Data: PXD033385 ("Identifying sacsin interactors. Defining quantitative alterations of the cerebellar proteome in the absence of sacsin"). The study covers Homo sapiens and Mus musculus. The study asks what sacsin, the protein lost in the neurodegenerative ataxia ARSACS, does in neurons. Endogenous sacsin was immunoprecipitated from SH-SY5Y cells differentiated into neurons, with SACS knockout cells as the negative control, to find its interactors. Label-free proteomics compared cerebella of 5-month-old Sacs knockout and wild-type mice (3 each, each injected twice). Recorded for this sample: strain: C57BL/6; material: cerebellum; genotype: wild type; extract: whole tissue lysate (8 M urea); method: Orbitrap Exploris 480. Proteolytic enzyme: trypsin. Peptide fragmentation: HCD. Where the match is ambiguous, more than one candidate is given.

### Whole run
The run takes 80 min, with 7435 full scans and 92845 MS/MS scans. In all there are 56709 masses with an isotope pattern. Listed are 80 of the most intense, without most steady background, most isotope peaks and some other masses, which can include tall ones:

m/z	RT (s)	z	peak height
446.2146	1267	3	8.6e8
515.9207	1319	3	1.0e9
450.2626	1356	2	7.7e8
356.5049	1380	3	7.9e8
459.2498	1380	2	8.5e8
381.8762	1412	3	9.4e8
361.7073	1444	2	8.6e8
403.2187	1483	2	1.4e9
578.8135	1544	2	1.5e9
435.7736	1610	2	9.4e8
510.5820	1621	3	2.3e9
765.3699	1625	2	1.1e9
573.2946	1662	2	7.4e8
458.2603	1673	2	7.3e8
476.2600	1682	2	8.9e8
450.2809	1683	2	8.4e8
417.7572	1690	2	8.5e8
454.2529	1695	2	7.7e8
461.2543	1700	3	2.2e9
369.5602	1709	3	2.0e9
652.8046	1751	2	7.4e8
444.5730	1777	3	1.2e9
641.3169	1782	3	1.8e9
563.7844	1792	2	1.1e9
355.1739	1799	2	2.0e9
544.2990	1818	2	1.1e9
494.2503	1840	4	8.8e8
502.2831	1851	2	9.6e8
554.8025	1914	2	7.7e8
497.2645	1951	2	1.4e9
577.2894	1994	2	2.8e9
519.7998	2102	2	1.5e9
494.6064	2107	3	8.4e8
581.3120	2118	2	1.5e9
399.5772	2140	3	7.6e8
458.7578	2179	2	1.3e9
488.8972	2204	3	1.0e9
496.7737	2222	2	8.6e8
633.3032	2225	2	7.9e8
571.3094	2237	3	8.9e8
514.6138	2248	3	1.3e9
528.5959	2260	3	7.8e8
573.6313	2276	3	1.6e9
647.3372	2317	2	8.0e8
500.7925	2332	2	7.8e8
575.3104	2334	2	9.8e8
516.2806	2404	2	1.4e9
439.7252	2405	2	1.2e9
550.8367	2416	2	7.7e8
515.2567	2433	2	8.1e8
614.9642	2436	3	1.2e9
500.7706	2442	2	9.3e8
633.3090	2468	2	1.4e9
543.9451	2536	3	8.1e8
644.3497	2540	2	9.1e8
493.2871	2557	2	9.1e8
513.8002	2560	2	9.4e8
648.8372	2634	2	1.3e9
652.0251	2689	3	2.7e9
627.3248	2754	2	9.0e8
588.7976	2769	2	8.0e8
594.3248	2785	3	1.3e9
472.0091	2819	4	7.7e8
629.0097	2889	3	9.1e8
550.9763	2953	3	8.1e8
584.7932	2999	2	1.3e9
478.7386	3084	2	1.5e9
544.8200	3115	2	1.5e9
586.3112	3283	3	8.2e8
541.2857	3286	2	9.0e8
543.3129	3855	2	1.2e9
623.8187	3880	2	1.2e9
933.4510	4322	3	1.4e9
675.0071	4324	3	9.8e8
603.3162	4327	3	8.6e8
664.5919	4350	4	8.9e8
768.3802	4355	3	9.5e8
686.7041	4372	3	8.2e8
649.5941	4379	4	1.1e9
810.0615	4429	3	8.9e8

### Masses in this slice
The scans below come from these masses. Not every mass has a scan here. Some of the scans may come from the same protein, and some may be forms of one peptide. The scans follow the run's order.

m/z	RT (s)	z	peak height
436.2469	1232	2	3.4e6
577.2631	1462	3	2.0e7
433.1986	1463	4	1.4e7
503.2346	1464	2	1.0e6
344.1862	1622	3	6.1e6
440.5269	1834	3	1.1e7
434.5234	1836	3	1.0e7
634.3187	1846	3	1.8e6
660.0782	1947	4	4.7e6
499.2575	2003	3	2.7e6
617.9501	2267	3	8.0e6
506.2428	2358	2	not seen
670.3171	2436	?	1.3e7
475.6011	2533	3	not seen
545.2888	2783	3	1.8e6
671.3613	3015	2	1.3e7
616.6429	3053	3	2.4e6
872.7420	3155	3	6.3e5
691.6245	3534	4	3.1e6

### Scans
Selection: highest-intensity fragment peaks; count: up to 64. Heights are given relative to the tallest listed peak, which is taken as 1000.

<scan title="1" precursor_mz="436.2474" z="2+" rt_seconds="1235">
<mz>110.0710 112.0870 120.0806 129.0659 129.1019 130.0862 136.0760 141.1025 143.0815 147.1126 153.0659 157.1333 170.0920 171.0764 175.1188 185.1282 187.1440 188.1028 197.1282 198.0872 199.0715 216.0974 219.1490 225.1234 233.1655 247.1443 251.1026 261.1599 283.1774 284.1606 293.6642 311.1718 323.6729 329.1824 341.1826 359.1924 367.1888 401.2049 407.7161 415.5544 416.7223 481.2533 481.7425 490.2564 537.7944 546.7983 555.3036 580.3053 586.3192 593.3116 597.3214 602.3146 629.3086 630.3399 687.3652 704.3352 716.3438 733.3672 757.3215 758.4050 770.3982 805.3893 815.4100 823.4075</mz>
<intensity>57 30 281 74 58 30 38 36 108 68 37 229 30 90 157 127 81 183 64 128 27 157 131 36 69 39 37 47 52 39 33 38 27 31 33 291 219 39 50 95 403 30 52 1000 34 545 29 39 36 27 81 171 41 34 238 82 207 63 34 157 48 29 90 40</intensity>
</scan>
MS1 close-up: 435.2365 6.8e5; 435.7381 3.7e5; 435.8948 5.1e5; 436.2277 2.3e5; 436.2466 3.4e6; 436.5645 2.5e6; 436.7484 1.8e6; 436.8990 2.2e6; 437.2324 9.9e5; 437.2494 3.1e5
Annotated peaks: {"y1 +K": 147.1126, "y3 +PD": 359.1924, "y6 +SAL": 630.3399, "y7 +G": 687.3652, "y8 +A": 758.4050, "b2 +LA": 185.1282, "b4 +GS": 329.1824, "y1-H2O": 129.1019, "y1-NH3": 130.0862, "y3-H2O": 341.1826, "b4-H2O": 311.1718, "a2": 157.1333}
Likeliest peptide: LAGSALPDK (99%)
From: Rho guanine nucleotide exchange factor 12 (Arhgef12, Q8R4H2)

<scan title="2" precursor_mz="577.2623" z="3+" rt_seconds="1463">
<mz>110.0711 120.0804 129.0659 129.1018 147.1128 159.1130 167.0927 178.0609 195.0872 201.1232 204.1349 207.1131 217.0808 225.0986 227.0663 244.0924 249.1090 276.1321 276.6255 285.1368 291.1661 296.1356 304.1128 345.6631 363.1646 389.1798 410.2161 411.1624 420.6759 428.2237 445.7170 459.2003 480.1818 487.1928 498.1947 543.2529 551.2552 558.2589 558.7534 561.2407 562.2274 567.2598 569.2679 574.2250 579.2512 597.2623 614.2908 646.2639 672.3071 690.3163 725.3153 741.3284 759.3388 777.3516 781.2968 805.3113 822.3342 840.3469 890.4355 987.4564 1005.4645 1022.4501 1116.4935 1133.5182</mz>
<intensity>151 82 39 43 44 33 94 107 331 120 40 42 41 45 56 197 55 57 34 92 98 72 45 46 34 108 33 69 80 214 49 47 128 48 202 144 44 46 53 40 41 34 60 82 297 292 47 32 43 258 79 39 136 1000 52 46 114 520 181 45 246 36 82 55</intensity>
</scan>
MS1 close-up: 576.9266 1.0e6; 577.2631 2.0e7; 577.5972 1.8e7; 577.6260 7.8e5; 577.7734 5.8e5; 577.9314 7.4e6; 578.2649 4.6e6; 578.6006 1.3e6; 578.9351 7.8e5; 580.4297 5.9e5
Annotated peaks: {"y1 +K": 147.1128, "y2 +G": 204.1349, "y3 +S": 291.1661, "y4 +H": 428.2237, "y5 +D": 543.2529, "y6 +F": 690.3163, "y6++": 345.6631, "y7 +S": 777.3516, "y7++": 389.1798, "y8 +I": 890.4355, "y8++": 445.7170, "y9 +D": 1005.4645, "y10 +Q": 1133.5182, "y10++": 567.2598, "b2 +GH": 195.0872, "b3 +T": 296.1356, "b4 +D": 411.1624, "b5 +S": 498.1947, "b6 +V": 597.2623, "b7 +Q": 725.3153, "b7++": 363.1646, "b8 +D": 840.3469, "b8++": 420.6759, "y1-H2O": 129.1018, "y4-H2O": 410.2161, "y6-H2O": 672.3071, "y7-H2O": 759.3388, "y9-H2O": 987.4564, "y10-NH3": 1116.4935, "y10-H2O++": 558.2589, "y10-NH3++": 558.7534, "b5-H2O": 480.1818, "b6-H2O": 579.2512, "b8-H2O": 822.3342, "b10-H2O": 1022.4501, "a2": 167.0927, "a6": 569.2679, "IS internal": 201.1232, "TD internal": 217.0808, "HS internal": 225.0986, "QD internal": 244.0924, "TDS internal": 304.1128, "SFDH internal": 487.1928, "imm H": 110.0711, "imm F": 120.0804}
Likeliest peptide: GHTDSVQDISFDHSGK (99%)
From: Platelet-activating factor acetylhydrolase IB subunit beta (Pafah1b1, P63005)

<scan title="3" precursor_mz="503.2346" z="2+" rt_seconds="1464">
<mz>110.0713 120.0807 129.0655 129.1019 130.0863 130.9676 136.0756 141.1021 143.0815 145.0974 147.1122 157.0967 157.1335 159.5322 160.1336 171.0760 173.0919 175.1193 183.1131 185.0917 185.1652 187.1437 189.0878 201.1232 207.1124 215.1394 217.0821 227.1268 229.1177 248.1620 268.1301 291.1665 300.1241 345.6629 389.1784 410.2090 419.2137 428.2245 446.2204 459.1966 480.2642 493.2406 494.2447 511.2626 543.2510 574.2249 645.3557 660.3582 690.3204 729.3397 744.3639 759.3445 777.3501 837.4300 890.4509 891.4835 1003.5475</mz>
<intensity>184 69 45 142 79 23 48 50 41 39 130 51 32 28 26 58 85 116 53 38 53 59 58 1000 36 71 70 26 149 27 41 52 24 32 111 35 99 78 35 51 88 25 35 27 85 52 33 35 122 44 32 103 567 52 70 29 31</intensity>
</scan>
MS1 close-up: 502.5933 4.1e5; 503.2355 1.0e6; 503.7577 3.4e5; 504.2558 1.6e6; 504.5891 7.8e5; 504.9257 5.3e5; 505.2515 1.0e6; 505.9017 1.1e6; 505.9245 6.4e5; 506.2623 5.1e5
Compared with scan 2, the neutral mass is about 724.31 Da lighter. Shared peaks include that scan's y1, y3, y4, y5, y6, y6++, y7 and y7++.
Annotated peaks: {"y1 +K": 147.1122, "y3 +SG": 291.1665, "y4 +H": 428.2245, "y5 +D": 543.2510, "y6 +F": 690.3204, "y6++": 345.6629, "y7 +S": 777.3501, "y7++": 389.1784, "b2 +DI": 229.1177, "y1-H2O": 129.1019, "y1-NH3": 130.0863, "y4-H2O": 410.2090, "y7-H2O": 759.3445, "a2": 201.1232, "imm H": 110.0713, "imm F": 120.0807}
Likeliest peptide: DISFDHSGK (99%)
From: Platelet-activating factor acetylhydrolase IB subunit beta (Pafah1b1, P63005)

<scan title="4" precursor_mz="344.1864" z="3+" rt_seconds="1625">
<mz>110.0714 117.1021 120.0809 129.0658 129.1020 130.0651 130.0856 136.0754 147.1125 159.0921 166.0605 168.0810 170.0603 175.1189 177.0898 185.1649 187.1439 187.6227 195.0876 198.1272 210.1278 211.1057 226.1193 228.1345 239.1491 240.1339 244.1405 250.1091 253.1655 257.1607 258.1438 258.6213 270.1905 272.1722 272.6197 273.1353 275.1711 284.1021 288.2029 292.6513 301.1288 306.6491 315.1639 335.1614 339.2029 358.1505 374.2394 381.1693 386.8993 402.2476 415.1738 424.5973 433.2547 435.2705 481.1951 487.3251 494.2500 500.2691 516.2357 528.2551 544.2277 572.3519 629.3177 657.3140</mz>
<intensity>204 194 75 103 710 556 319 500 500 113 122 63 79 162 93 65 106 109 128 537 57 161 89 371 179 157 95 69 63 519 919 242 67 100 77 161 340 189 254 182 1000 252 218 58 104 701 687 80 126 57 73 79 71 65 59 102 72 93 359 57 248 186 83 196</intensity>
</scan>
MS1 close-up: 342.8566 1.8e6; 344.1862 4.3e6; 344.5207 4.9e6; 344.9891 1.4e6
Annotated peaks: {"y1 +K": 147.1125, "y2 +Q": 275.1711, "y3 +V": 374.2394, "y3++": 187.6227, "y4 +I": 487.3251, "b2 +YH": 301.1288, "b3 +G": 358.1505, "b4 +W": 544.2277, "b4++": 272.6197, "b5 +I": 657.3140, "y1-H2O": 129.1020, "y1-NH3": 130.0856, "y2-H2O": 257.1607, "y2-NH3": 258.1438, "a2": 273.1353, "a4": 516.2357, "a5": 629.3177, "HG internal": 195.0876, "VQ internal": 228.1345, "HGW internal": 381.1693, "HGWI internal": 494.2500, "imm H": 110.0714, "imm Y": 136.0754, "imm W": 159.0921}
Likeliest peptide: YHGWIVQK (50%) / YHGWLVQK (50%)
Mass alone cannot separate the I and L versions.
From: Glycolipid transfer protein (Gltp, Q9JL62)

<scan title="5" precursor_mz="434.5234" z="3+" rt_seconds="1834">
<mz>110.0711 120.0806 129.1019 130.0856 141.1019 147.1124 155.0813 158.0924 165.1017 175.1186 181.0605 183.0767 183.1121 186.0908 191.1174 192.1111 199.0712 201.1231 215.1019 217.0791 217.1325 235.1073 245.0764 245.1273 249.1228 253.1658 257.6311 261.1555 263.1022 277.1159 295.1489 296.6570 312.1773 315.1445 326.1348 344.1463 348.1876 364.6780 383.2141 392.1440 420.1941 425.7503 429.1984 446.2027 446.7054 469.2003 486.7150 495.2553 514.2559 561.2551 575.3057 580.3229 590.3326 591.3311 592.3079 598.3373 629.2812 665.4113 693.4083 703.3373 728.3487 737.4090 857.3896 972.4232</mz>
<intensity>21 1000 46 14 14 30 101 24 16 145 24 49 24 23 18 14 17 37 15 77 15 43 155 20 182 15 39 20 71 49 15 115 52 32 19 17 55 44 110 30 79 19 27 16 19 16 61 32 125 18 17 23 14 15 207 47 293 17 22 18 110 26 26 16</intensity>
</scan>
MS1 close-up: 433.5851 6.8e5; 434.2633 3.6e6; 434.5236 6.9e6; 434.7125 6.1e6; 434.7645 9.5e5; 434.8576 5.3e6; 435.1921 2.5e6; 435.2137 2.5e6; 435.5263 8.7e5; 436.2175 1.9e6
Annotated peaks: {"y1 +R": 175.1186, "y2 +H": 312.1773, "y3 +A": 383.2141, "y3++": 192.1111, "y4 +M": 514.2559, "y4++": 257.6311, "y5 +D": 629.2812, "y5++": 315.1445, "y6 +V": 728.3487, "y6++": 364.6780, "y7 +E": 857.3896, "y7++": 429.1984, "y8 +D": 972.4232, "y8++": 486.7150, "b2 +[-18.0106]-EA": 183.0767, "y1-NH3": 158.0924, "y2-NH3": 295.1489, "y7-H2O++": 420.1941, "a2": 155.0813, "VD internal": 215.1019, "FD-CO internal": 235.1073, "DE internal": 245.0764, "FD internal": 263.1022, "DEV-H2O internal": 326.1348, "DEV internal": 344.1463, "FDE internal": 392.1440, "imm H": 110.0711, "imm F": 120.0806}
Likeliest peptide: [-18.0106]-EAFDEVDMAHR (70%)
From: ADP-ribosylhydrolase ARH3 (Adprs, Q8CG72), if the peptide is right

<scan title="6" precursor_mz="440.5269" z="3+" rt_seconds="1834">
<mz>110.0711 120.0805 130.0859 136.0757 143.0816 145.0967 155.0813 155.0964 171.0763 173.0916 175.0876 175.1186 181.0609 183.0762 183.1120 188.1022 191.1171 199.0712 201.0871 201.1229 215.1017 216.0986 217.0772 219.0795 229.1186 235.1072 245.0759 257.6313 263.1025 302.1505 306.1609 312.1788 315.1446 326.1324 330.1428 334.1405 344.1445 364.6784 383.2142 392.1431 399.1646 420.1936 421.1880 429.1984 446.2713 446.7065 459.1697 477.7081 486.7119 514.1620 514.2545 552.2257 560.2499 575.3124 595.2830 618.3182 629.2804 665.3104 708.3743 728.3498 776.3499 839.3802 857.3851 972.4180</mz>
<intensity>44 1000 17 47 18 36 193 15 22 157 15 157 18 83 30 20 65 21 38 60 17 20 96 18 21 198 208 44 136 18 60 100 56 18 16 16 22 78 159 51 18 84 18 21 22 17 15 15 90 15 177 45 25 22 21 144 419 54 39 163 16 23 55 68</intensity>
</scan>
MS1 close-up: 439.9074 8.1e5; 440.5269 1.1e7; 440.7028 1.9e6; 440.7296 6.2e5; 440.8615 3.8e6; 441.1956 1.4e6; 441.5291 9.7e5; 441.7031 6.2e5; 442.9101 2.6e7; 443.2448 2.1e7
Annotated peaks: {"y1 +R": 175.1186, "y2 +H": 312.1788, "y3 +A": 383.2142, "y4 +M": 514.2545, "y4++": 257.6313, "y5 +D": 629.2804, "y5++": 315.1446, "y6 +V": 728.3498, "y6++": 364.6784, "y7 +E": 857.3851, "y7++": 429.1984, "y8 +D": 972.4180, "y8++": 486.7119, "y9++ +F": 560.2499, "b2 +EA": 201.0871, "y7-H2O": 839.3802, "y7-H2O++": 420.1936, "y8-H2O++": 477.7081, "b2-H2O": 183.0762, "b3-H2O": 330.1428, "a2": 173.0916, "EV-CO internal": 201.1229, "VD internal": 215.1017, "EV internal": 229.1186, "FD-CO internal": 235.1072, "DE internal": 245.0759, "FD internal": 263.1025, "DEV-H2O internal": 326.1324, "AFD internal": 334.1405, "DEV internal": 344.1445, "FDE internal": 392.1431, "DEVD internal": 459.1697, "imm H": 110.0711, "imm F": 120.0805}
Likeliest peptide: EAFDEVDMAHR (99%)
From: ADP-ribosylhydrolase ARH3 (Adprs, Q8CG72)

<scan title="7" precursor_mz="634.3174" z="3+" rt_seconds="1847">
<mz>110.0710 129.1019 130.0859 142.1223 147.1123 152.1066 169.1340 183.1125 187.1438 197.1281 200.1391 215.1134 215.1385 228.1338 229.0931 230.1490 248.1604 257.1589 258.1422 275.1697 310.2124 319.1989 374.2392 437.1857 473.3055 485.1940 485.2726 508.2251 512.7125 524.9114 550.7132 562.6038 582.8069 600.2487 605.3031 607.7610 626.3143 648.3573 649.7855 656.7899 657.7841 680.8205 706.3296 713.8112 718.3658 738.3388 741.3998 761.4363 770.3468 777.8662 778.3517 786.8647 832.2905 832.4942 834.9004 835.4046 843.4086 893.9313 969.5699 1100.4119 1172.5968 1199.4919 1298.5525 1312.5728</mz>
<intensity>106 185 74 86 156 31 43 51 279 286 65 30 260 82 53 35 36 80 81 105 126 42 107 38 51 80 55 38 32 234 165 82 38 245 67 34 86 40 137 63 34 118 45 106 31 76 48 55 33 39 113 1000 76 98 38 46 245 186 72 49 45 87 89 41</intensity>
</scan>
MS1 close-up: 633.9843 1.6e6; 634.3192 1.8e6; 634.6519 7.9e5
Annotated peaks: {"y1 +K": 147.1123, "y2 +Q": 275.1697, "y3 +V": 374.2392, "y4 +V": 473.3055, "y6 +HM": 741.3998, "y11++": 680.8205, "y12++ +D": 738.3388, "y13++ +P": 786.8647, "y13+++": 524.9114, "y14++ +L": 843.4086, "y14+++": 562.6038, "y15++ +T": 893.9313, "b2 +LT": 215.1385, "y1-H2O": 129.1019, "y1-NH3": 130.0859, "y2-H2O": 257.1589, "y2-NH3": 258.1422, "y13-H2O++": 777.8662, "y13-NH3++": 778.3517, "y14-NH3++": 834.9004, "b2-H2O": 197.1281, "b3-H2O": 310.2124, "a2": 187.1438, "VQ-CO internal": 200.1391, "VQ internal": 228.1338, "imm H": 110.0710, "y14-NH3++ M+1": 835.4046}
Likeliest peptide: LTLPDTC[+57.0215]RSDHMVVQK as its M+1 isotope (99%)
From: AP-3 complex subunit beta-2 (Ap3b2, Q9JME5)

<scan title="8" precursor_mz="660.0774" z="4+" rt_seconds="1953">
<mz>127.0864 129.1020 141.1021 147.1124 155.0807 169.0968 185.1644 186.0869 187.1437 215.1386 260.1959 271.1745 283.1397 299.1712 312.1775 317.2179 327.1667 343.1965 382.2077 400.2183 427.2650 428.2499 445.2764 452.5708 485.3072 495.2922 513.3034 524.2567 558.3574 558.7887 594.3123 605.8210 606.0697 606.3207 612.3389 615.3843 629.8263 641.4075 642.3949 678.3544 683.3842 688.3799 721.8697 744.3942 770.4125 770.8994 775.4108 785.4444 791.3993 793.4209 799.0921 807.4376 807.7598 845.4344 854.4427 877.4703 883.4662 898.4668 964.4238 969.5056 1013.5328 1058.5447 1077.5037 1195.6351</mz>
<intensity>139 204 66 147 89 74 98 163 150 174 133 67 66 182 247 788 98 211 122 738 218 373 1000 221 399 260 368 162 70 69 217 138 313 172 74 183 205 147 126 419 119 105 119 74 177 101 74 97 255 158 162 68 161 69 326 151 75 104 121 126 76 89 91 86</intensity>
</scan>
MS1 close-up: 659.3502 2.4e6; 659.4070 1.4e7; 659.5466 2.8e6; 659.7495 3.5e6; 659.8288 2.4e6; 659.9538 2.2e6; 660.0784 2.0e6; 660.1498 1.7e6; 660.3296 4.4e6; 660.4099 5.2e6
Annotated peaks: {"y2 +HR": 312.1775, "y4 +PD": 524.2567, "y13++": 791.3993, "y15++ +AL": 883.4662, "y17++ +TA": 969.5056, "b2 +GP": 155.0807, "a2": 127.0864}
Likeliest peptide: GPGSEEAATAALPARKPYVMDPDHR as its M+1 isotope (80%)
From: AP-3 complex subunit beta-2 (Ap3b2, Q9JME5), if the peptide is right

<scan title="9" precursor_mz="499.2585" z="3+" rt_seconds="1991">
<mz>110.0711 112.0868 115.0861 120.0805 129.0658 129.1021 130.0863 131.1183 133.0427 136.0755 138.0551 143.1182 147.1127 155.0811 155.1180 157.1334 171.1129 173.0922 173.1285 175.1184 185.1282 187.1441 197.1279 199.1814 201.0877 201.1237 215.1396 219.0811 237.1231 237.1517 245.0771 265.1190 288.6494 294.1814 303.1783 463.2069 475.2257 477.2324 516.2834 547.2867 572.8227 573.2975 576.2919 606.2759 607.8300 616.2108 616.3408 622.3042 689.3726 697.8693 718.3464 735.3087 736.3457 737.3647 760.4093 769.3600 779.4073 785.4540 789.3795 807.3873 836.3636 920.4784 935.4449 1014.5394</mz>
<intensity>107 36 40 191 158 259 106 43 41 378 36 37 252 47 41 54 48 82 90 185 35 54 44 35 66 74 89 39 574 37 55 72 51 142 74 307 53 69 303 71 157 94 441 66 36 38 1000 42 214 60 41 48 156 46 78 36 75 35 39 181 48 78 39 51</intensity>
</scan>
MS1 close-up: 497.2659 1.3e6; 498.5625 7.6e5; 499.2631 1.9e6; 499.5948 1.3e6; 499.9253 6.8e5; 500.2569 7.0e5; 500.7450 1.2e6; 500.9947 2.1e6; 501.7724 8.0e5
Annotated peaks: {"y1 +R": 175.1184, "y2 +Q": 303.1783, "y3 +C[+57.0215]": 463.2069, "y4 +L": 576.2919, "y4++": 288.6494, "y5 +L": 689.3726, "y6 +A": 760.4093, "b5": 573.2975, "b6 +Y": 736.3457, "b7 +A": 807.3873, "b8 +L": 920.4784, "b6-H2O": 718.3464, "b7-H2O": 789.3795, "imm R-NH3": 112.0868, "imm C(cam)": 133.0427, "imm Y": 136.0755}
Likeliest peptide: KVEESYALLC[+57.0215]QR (99%)
From: Rho guanine nucleotide exchange factor 12 (Arhgef12, Q8R4H2)

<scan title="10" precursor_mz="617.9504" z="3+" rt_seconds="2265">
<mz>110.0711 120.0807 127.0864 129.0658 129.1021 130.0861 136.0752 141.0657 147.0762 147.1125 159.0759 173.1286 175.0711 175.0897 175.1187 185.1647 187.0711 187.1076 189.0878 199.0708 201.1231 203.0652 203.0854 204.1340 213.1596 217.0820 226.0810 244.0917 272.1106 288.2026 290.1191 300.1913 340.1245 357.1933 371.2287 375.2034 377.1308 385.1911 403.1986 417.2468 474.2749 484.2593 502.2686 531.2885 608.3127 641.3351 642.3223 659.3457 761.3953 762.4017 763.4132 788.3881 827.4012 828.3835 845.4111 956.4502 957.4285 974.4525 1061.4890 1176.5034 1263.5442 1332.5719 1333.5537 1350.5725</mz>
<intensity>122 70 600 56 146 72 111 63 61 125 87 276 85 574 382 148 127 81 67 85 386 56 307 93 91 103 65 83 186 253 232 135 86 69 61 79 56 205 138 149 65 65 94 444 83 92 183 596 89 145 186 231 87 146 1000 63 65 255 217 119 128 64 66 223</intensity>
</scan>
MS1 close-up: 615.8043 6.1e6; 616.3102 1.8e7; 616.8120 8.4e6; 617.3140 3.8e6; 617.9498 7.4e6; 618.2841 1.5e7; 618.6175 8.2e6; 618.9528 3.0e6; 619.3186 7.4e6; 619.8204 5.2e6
Annotated peaks: {"y1 +R": 175.1187, "y2 +L": 288.2026, "y3 +E": 417.2468, "y4 +N": 531.2885, "y5 +Q": 659.3457, "y6 +E": 788.3881, "y7 +G": 845.4111, "y8 +E": 974.4525, "y9 +S": 1061.4890, "y10 +D": 1176.5034, "y11 +S": 1263.5442, "y12 +S": 1350.5725, "b2 +AM": 203.0854, "b3 +S": 290.1191, "b4 +L": 403.1986, "b5 +V": 502.2686, "y5-H2O": 641.3351, "y5-NH3": 642.3223, "y7-H2O": 827.4012, "y7-NH3": 828.3835, "y8-H2O": 956.4502, "y8-NH3": 957.4285, "y12-H2O": 1332.5719, "y12-NH3": 1333.5537, "b4-H2O": 385.1911, "b5-H2O": 484.2593, "a2": 175.0897, "a4": 375.2034, "a5": 474.2749, "SS-CO internal": 147.0762, "EG-CO internal": 159.0759, "SL-CO internal": 173.1286, "SS internal": 175.0711, "LV-CO internal": 185.1647, "EG internal": 187.0711, "VS internal": 187.1076, "SE-CO internal": 189.0878, "SE-H2O internal": 199.0708, "SL internal": 201.1231, "SD internal": 203.0652, "LV internal": 213.1596, "SE internal": 217.0820, "NE-H2O internal": 226.0810, "NE internal": 244.0917, "SLV internal": 300.1913, "SSDS internal": 377.1308}
Likeliest peptide: AMSLVSSDSEGEQNELR (99%)
From: Inositol 1,4,5-trisphosphate-gated calcium channel ITPR1 (Itpr1, P11881)

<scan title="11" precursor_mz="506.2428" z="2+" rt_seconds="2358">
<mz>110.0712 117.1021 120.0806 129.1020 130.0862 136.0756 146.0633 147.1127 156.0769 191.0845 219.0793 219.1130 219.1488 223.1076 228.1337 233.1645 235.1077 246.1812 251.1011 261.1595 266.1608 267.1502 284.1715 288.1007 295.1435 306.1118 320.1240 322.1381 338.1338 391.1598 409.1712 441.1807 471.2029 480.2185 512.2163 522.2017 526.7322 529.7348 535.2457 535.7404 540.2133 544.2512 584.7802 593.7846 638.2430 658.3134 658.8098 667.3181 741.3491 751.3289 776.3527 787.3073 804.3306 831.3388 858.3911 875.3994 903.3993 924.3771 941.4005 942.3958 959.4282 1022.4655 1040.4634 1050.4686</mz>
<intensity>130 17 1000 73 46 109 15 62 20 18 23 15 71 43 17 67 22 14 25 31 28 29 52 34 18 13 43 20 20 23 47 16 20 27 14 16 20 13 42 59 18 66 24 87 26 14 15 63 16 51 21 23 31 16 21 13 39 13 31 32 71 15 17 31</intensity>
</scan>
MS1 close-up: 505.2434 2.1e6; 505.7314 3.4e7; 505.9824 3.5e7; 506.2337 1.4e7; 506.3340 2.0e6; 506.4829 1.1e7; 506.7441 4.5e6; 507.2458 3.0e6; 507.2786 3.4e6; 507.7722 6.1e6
Annotated peaks: {"y1 +K": 147.1127, "y6": 638.2430, "y7 +L": 751.3289, "b2 +FI": 261.1595, "y1-H2O": 129.1020, "y1-NH3": 130.0862, "a2": 233.1645, "imm F": 120.0806}
Likeliest peptide: FILSCADDK (30%)
From: Platelet-activating factor acetylhydrolase IB subunit beta (Pafah1b1, P63005), if the peptide is right

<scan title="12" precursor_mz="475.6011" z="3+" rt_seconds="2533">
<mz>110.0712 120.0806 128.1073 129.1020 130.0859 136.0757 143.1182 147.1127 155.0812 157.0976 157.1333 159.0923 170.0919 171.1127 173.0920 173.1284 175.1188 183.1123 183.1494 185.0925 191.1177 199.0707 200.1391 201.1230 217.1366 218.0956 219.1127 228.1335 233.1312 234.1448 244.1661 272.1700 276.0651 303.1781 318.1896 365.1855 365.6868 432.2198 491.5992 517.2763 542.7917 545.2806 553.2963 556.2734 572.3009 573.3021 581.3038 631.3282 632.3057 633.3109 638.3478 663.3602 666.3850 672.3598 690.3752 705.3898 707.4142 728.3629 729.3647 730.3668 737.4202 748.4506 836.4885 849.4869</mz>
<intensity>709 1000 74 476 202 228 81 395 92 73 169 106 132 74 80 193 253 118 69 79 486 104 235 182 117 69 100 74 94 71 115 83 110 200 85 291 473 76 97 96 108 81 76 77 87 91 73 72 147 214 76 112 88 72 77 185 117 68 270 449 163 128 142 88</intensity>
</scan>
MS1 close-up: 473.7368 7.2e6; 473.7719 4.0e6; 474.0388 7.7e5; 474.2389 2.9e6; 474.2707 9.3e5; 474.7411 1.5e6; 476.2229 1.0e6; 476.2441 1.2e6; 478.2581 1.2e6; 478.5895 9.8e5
Annotated peaks: {"y1 +K": 147.1127, "y9++": 542.7917, "b2 +NI": 228.1335, "y1-H2O": 129.1020, "y1-NH3": 130.0859, "b11-NH3++": 631.3282, "a2": 200.1391, "imm H": 110.0712, "imm Y": 136.0757}
Likeliest peptide: NIIPYHVAEQLK (90%)
From: Adenylate cyclase type 9 (Adcy9, P51830)

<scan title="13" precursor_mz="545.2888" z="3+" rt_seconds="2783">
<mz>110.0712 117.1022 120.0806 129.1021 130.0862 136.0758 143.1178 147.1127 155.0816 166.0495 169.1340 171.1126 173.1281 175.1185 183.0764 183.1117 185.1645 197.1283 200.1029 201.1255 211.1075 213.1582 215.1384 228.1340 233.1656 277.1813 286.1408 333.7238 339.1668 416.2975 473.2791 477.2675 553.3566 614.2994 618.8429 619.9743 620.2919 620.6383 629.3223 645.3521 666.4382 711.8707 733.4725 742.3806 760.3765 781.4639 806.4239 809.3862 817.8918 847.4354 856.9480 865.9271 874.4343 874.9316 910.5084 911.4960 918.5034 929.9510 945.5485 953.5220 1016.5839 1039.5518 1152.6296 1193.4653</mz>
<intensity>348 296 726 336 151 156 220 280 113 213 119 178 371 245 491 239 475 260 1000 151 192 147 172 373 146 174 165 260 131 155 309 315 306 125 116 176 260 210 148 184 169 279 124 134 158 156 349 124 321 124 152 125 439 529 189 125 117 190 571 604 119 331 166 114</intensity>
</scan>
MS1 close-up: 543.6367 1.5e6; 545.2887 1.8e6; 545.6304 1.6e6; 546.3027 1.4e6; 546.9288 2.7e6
Annotated peaks: {"y1 +K": 147.1127, "y3 +LR": 416.2975, "y6 +LGF": 733.4725, "y8 +PD": 945.5485, "y8++": 473.2791, "y9 +A": 1016.5839, "y1-H2O": 129.1021, "y1-NH3": 130.0862, "imm F": 120.0806}
Likeliest peptide: GDVSSATAPDLGFLRK (90%)
From: Lysosomal-trafficking regulator (Lyst, P97412)

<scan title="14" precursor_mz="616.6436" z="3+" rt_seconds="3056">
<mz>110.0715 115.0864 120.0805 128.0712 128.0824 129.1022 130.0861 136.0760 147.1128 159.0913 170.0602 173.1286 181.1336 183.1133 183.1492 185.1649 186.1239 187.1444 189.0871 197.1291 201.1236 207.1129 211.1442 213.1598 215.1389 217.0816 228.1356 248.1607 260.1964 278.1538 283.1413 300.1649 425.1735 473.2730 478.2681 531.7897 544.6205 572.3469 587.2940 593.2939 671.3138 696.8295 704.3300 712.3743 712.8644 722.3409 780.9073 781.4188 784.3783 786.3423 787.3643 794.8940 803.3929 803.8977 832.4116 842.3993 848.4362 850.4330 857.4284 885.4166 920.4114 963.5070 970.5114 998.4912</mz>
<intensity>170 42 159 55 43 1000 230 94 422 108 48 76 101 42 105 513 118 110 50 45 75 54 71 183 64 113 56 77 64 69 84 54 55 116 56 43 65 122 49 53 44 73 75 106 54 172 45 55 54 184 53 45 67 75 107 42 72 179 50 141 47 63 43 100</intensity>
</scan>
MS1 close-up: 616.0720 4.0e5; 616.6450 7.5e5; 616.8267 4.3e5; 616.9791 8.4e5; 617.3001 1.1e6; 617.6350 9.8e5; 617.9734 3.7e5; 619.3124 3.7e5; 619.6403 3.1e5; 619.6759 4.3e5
Annotated peaks: {"y1 +K": 147.1128, "y2 +M": 278.1538, "y4 +SL": 478.2681, "y5 +D": 593.2939, "y6 +E": 722.3409, "y7 +K": 850.4330, "y8 +I": 963.5070, "y9++ +V": 531.7897, "y12++ +FVD": 712.3743, "y13++ +H": 780.9073, "y14+++ +A": 544.6205, "b2 +TD": 217.0816, "b4 +AH": 425.1735, "b6 +FV": 671.3138, "b7 +D": 786.3423, "b8 +V": 885.4166, "b9 +I": 998.4912, "y1-H2O": 129.1022, "y1-NH3": 130.0861, "y6-H2O": 704.3300, "y7-H2O": 832.4116, "b15-H2O++": 842.3993, "a2": 189.0871, "imm H": 110.0715, "imm F": 120.0805}
Likeliest peptide: TDAHFVDVIKEDSLMK (99%)
From: Adenylate cyclase type 9 (Adcy9, P51830)

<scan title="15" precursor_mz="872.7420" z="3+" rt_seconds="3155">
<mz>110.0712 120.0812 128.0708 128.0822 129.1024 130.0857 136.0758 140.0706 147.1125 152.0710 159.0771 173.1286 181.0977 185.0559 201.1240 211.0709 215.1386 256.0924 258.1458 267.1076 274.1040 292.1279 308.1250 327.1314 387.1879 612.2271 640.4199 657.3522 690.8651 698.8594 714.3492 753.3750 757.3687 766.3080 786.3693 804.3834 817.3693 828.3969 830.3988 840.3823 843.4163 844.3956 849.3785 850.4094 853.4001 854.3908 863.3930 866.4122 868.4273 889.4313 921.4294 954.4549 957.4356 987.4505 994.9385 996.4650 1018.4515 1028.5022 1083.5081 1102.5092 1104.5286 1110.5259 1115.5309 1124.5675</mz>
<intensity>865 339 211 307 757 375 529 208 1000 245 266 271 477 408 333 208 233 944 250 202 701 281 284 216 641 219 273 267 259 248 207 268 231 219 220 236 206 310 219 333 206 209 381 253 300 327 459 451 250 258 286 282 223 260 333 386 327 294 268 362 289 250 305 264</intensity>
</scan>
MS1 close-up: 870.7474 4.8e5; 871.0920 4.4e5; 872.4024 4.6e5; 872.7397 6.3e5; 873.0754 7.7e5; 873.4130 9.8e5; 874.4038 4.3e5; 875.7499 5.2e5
Annotated peaks: {"y1 +K": 147.1125, "y9": 1028.5022, "y15++": 828.3969, "y17++ +AD": 921.4294, "y18++ +M[+15.9949]": 994.9385, "y20++ +IQ": 1115.5309, "b3 +DSA": 274.1040, "b4 +L": 387.1879, "b10": 1018.4515, "y1-H2O": 129.1024, "y1-NH3": 130.0857, "y2-NH3": 258.1458, "y10-NH3": 1124.5675, "y17-CH4SO++": 889.4313, "b2-H2O": 185.0559, "b3-H2O": 256.0924, "b7-H2O": 757.3687, "b10-CH4SO": 954.4549, "imm H": 110.0712}
Likeliest peptide: DSALIQM[+15.9949]ADGNQSQLAM[+15.9949]NHLNGQK (90%)
From: Polypyrimidine tract-binding protein 2 (Ptbp2, Q91Z31)

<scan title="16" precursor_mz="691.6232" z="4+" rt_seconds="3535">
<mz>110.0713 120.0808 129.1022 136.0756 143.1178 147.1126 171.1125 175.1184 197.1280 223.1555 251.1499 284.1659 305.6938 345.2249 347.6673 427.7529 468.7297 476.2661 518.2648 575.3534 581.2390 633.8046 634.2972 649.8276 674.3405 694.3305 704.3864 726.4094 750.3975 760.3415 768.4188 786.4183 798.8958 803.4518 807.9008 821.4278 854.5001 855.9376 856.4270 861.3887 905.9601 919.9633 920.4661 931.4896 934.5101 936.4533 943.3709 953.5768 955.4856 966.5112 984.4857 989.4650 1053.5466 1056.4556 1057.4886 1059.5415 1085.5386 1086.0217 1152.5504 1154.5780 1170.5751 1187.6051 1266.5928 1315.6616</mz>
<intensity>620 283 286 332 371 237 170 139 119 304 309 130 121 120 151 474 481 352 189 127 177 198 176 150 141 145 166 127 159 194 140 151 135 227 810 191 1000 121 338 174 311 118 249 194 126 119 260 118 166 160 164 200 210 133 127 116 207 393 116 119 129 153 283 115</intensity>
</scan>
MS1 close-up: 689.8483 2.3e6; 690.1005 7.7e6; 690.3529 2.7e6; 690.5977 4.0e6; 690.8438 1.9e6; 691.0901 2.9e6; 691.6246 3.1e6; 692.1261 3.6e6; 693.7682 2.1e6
Annotated peaks: {"y1 +K": 147.1126, "y5++": 305.6938, "y7 +PF": 854.5001, "y7++": 427.7529, "y8 +V": 953.5768, "y10++ +PV": 575.3534, "b2 +HI": 251.1499, "b7": 821.4278, "b8 +I": 934.5101, "b13++": 750.3975, "b14++ +D": 807.9008, "b15++ +P": 856.4270, "b16++ +V": 905.9601, "b17++ +V": 955.4856, "y1-H2O": 129.1022, "b14-H2O++": 798.8958, "a2": 223.1555, "LG-CO internal": 143.1178, "LG internal": 171.1125, "PV internal": 197.1280, "imm H": 110.0713, "imm F": 120.0808}
Likeliest peptide: HISC[+57.0215]PLLILHAEDDPVVPFHLGRK (90%)
From: Lysophosphatidylserine lipase ABHD12 (Abhd12, Q99LR1)

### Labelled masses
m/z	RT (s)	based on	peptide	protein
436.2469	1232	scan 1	LAGSALPDK	Arhgef12
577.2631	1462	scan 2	GHTDSVQDISFDHSGK	Pafah1b1
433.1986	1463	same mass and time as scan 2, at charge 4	GHTDSVQDISFDHSGK	Pafah1b1
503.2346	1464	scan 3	DISFDHSGK	Pafah1b1
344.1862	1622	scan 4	YHGWIVQK (I or L uncertain)	Gltp
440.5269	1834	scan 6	EAFDEVDMAHR	Adprs
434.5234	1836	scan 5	[-18.0106]-EAFDEVDMAHR (uncertain)	Adprs, if the peptide is right
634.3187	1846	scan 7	LTLPDTC[+57.0215]RSDHMVVQK as its M+1 isotope	Ap3b2
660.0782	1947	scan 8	GPGSEEAATAALPARKPYVMDPDHR as its M+1 isotope (uncertain)	Ap3b2, if the peptide is right
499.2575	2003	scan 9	KVEESYALLC[+57.0215]QR	Arhgef12
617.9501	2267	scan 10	AMSLVSSDSEGEQNELR	Itpr1
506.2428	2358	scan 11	FILSCADDK (only a guess)	Pafah1b1, if the peptide is right
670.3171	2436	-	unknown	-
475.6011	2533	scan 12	NIIPYHVAEQLK	Adcy9
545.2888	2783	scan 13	GDVSSATAPDLGFLRK	Lyst
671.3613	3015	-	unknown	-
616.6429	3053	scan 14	TDAHFVDVIKEDSLMK	Adcy9
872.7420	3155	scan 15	DSALIQM[+15.9949]ADGNQSQLAM[+15.9949]NHLNGQK	Ptbp2
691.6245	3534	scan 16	HISC[+57.0215]PLLILHAEDDPVVPFHLGRK	Abhd12

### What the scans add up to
- Scans 1 and 9: 2 peptides of Rho guanine nucleotide exchange factor 12 (Arhgef12, Q8R4H2). These scans cover residues 1518-1538 of its 1543 residues.
- Scans 2 and 3: 2 peptides of Platelet-activating factor acetylhydrolase IB subunit beta (Pafah1b1, P63005). These scans cover residues 148-163 of its 410 residues. Scan 11 may belong here too.
- Scans 12 and 14: 2 peptides of Adenylate cyclase type 9 (Adcy9, P51830). These scans cover residues 724-739 and 1034-1045 of its 1353 residues.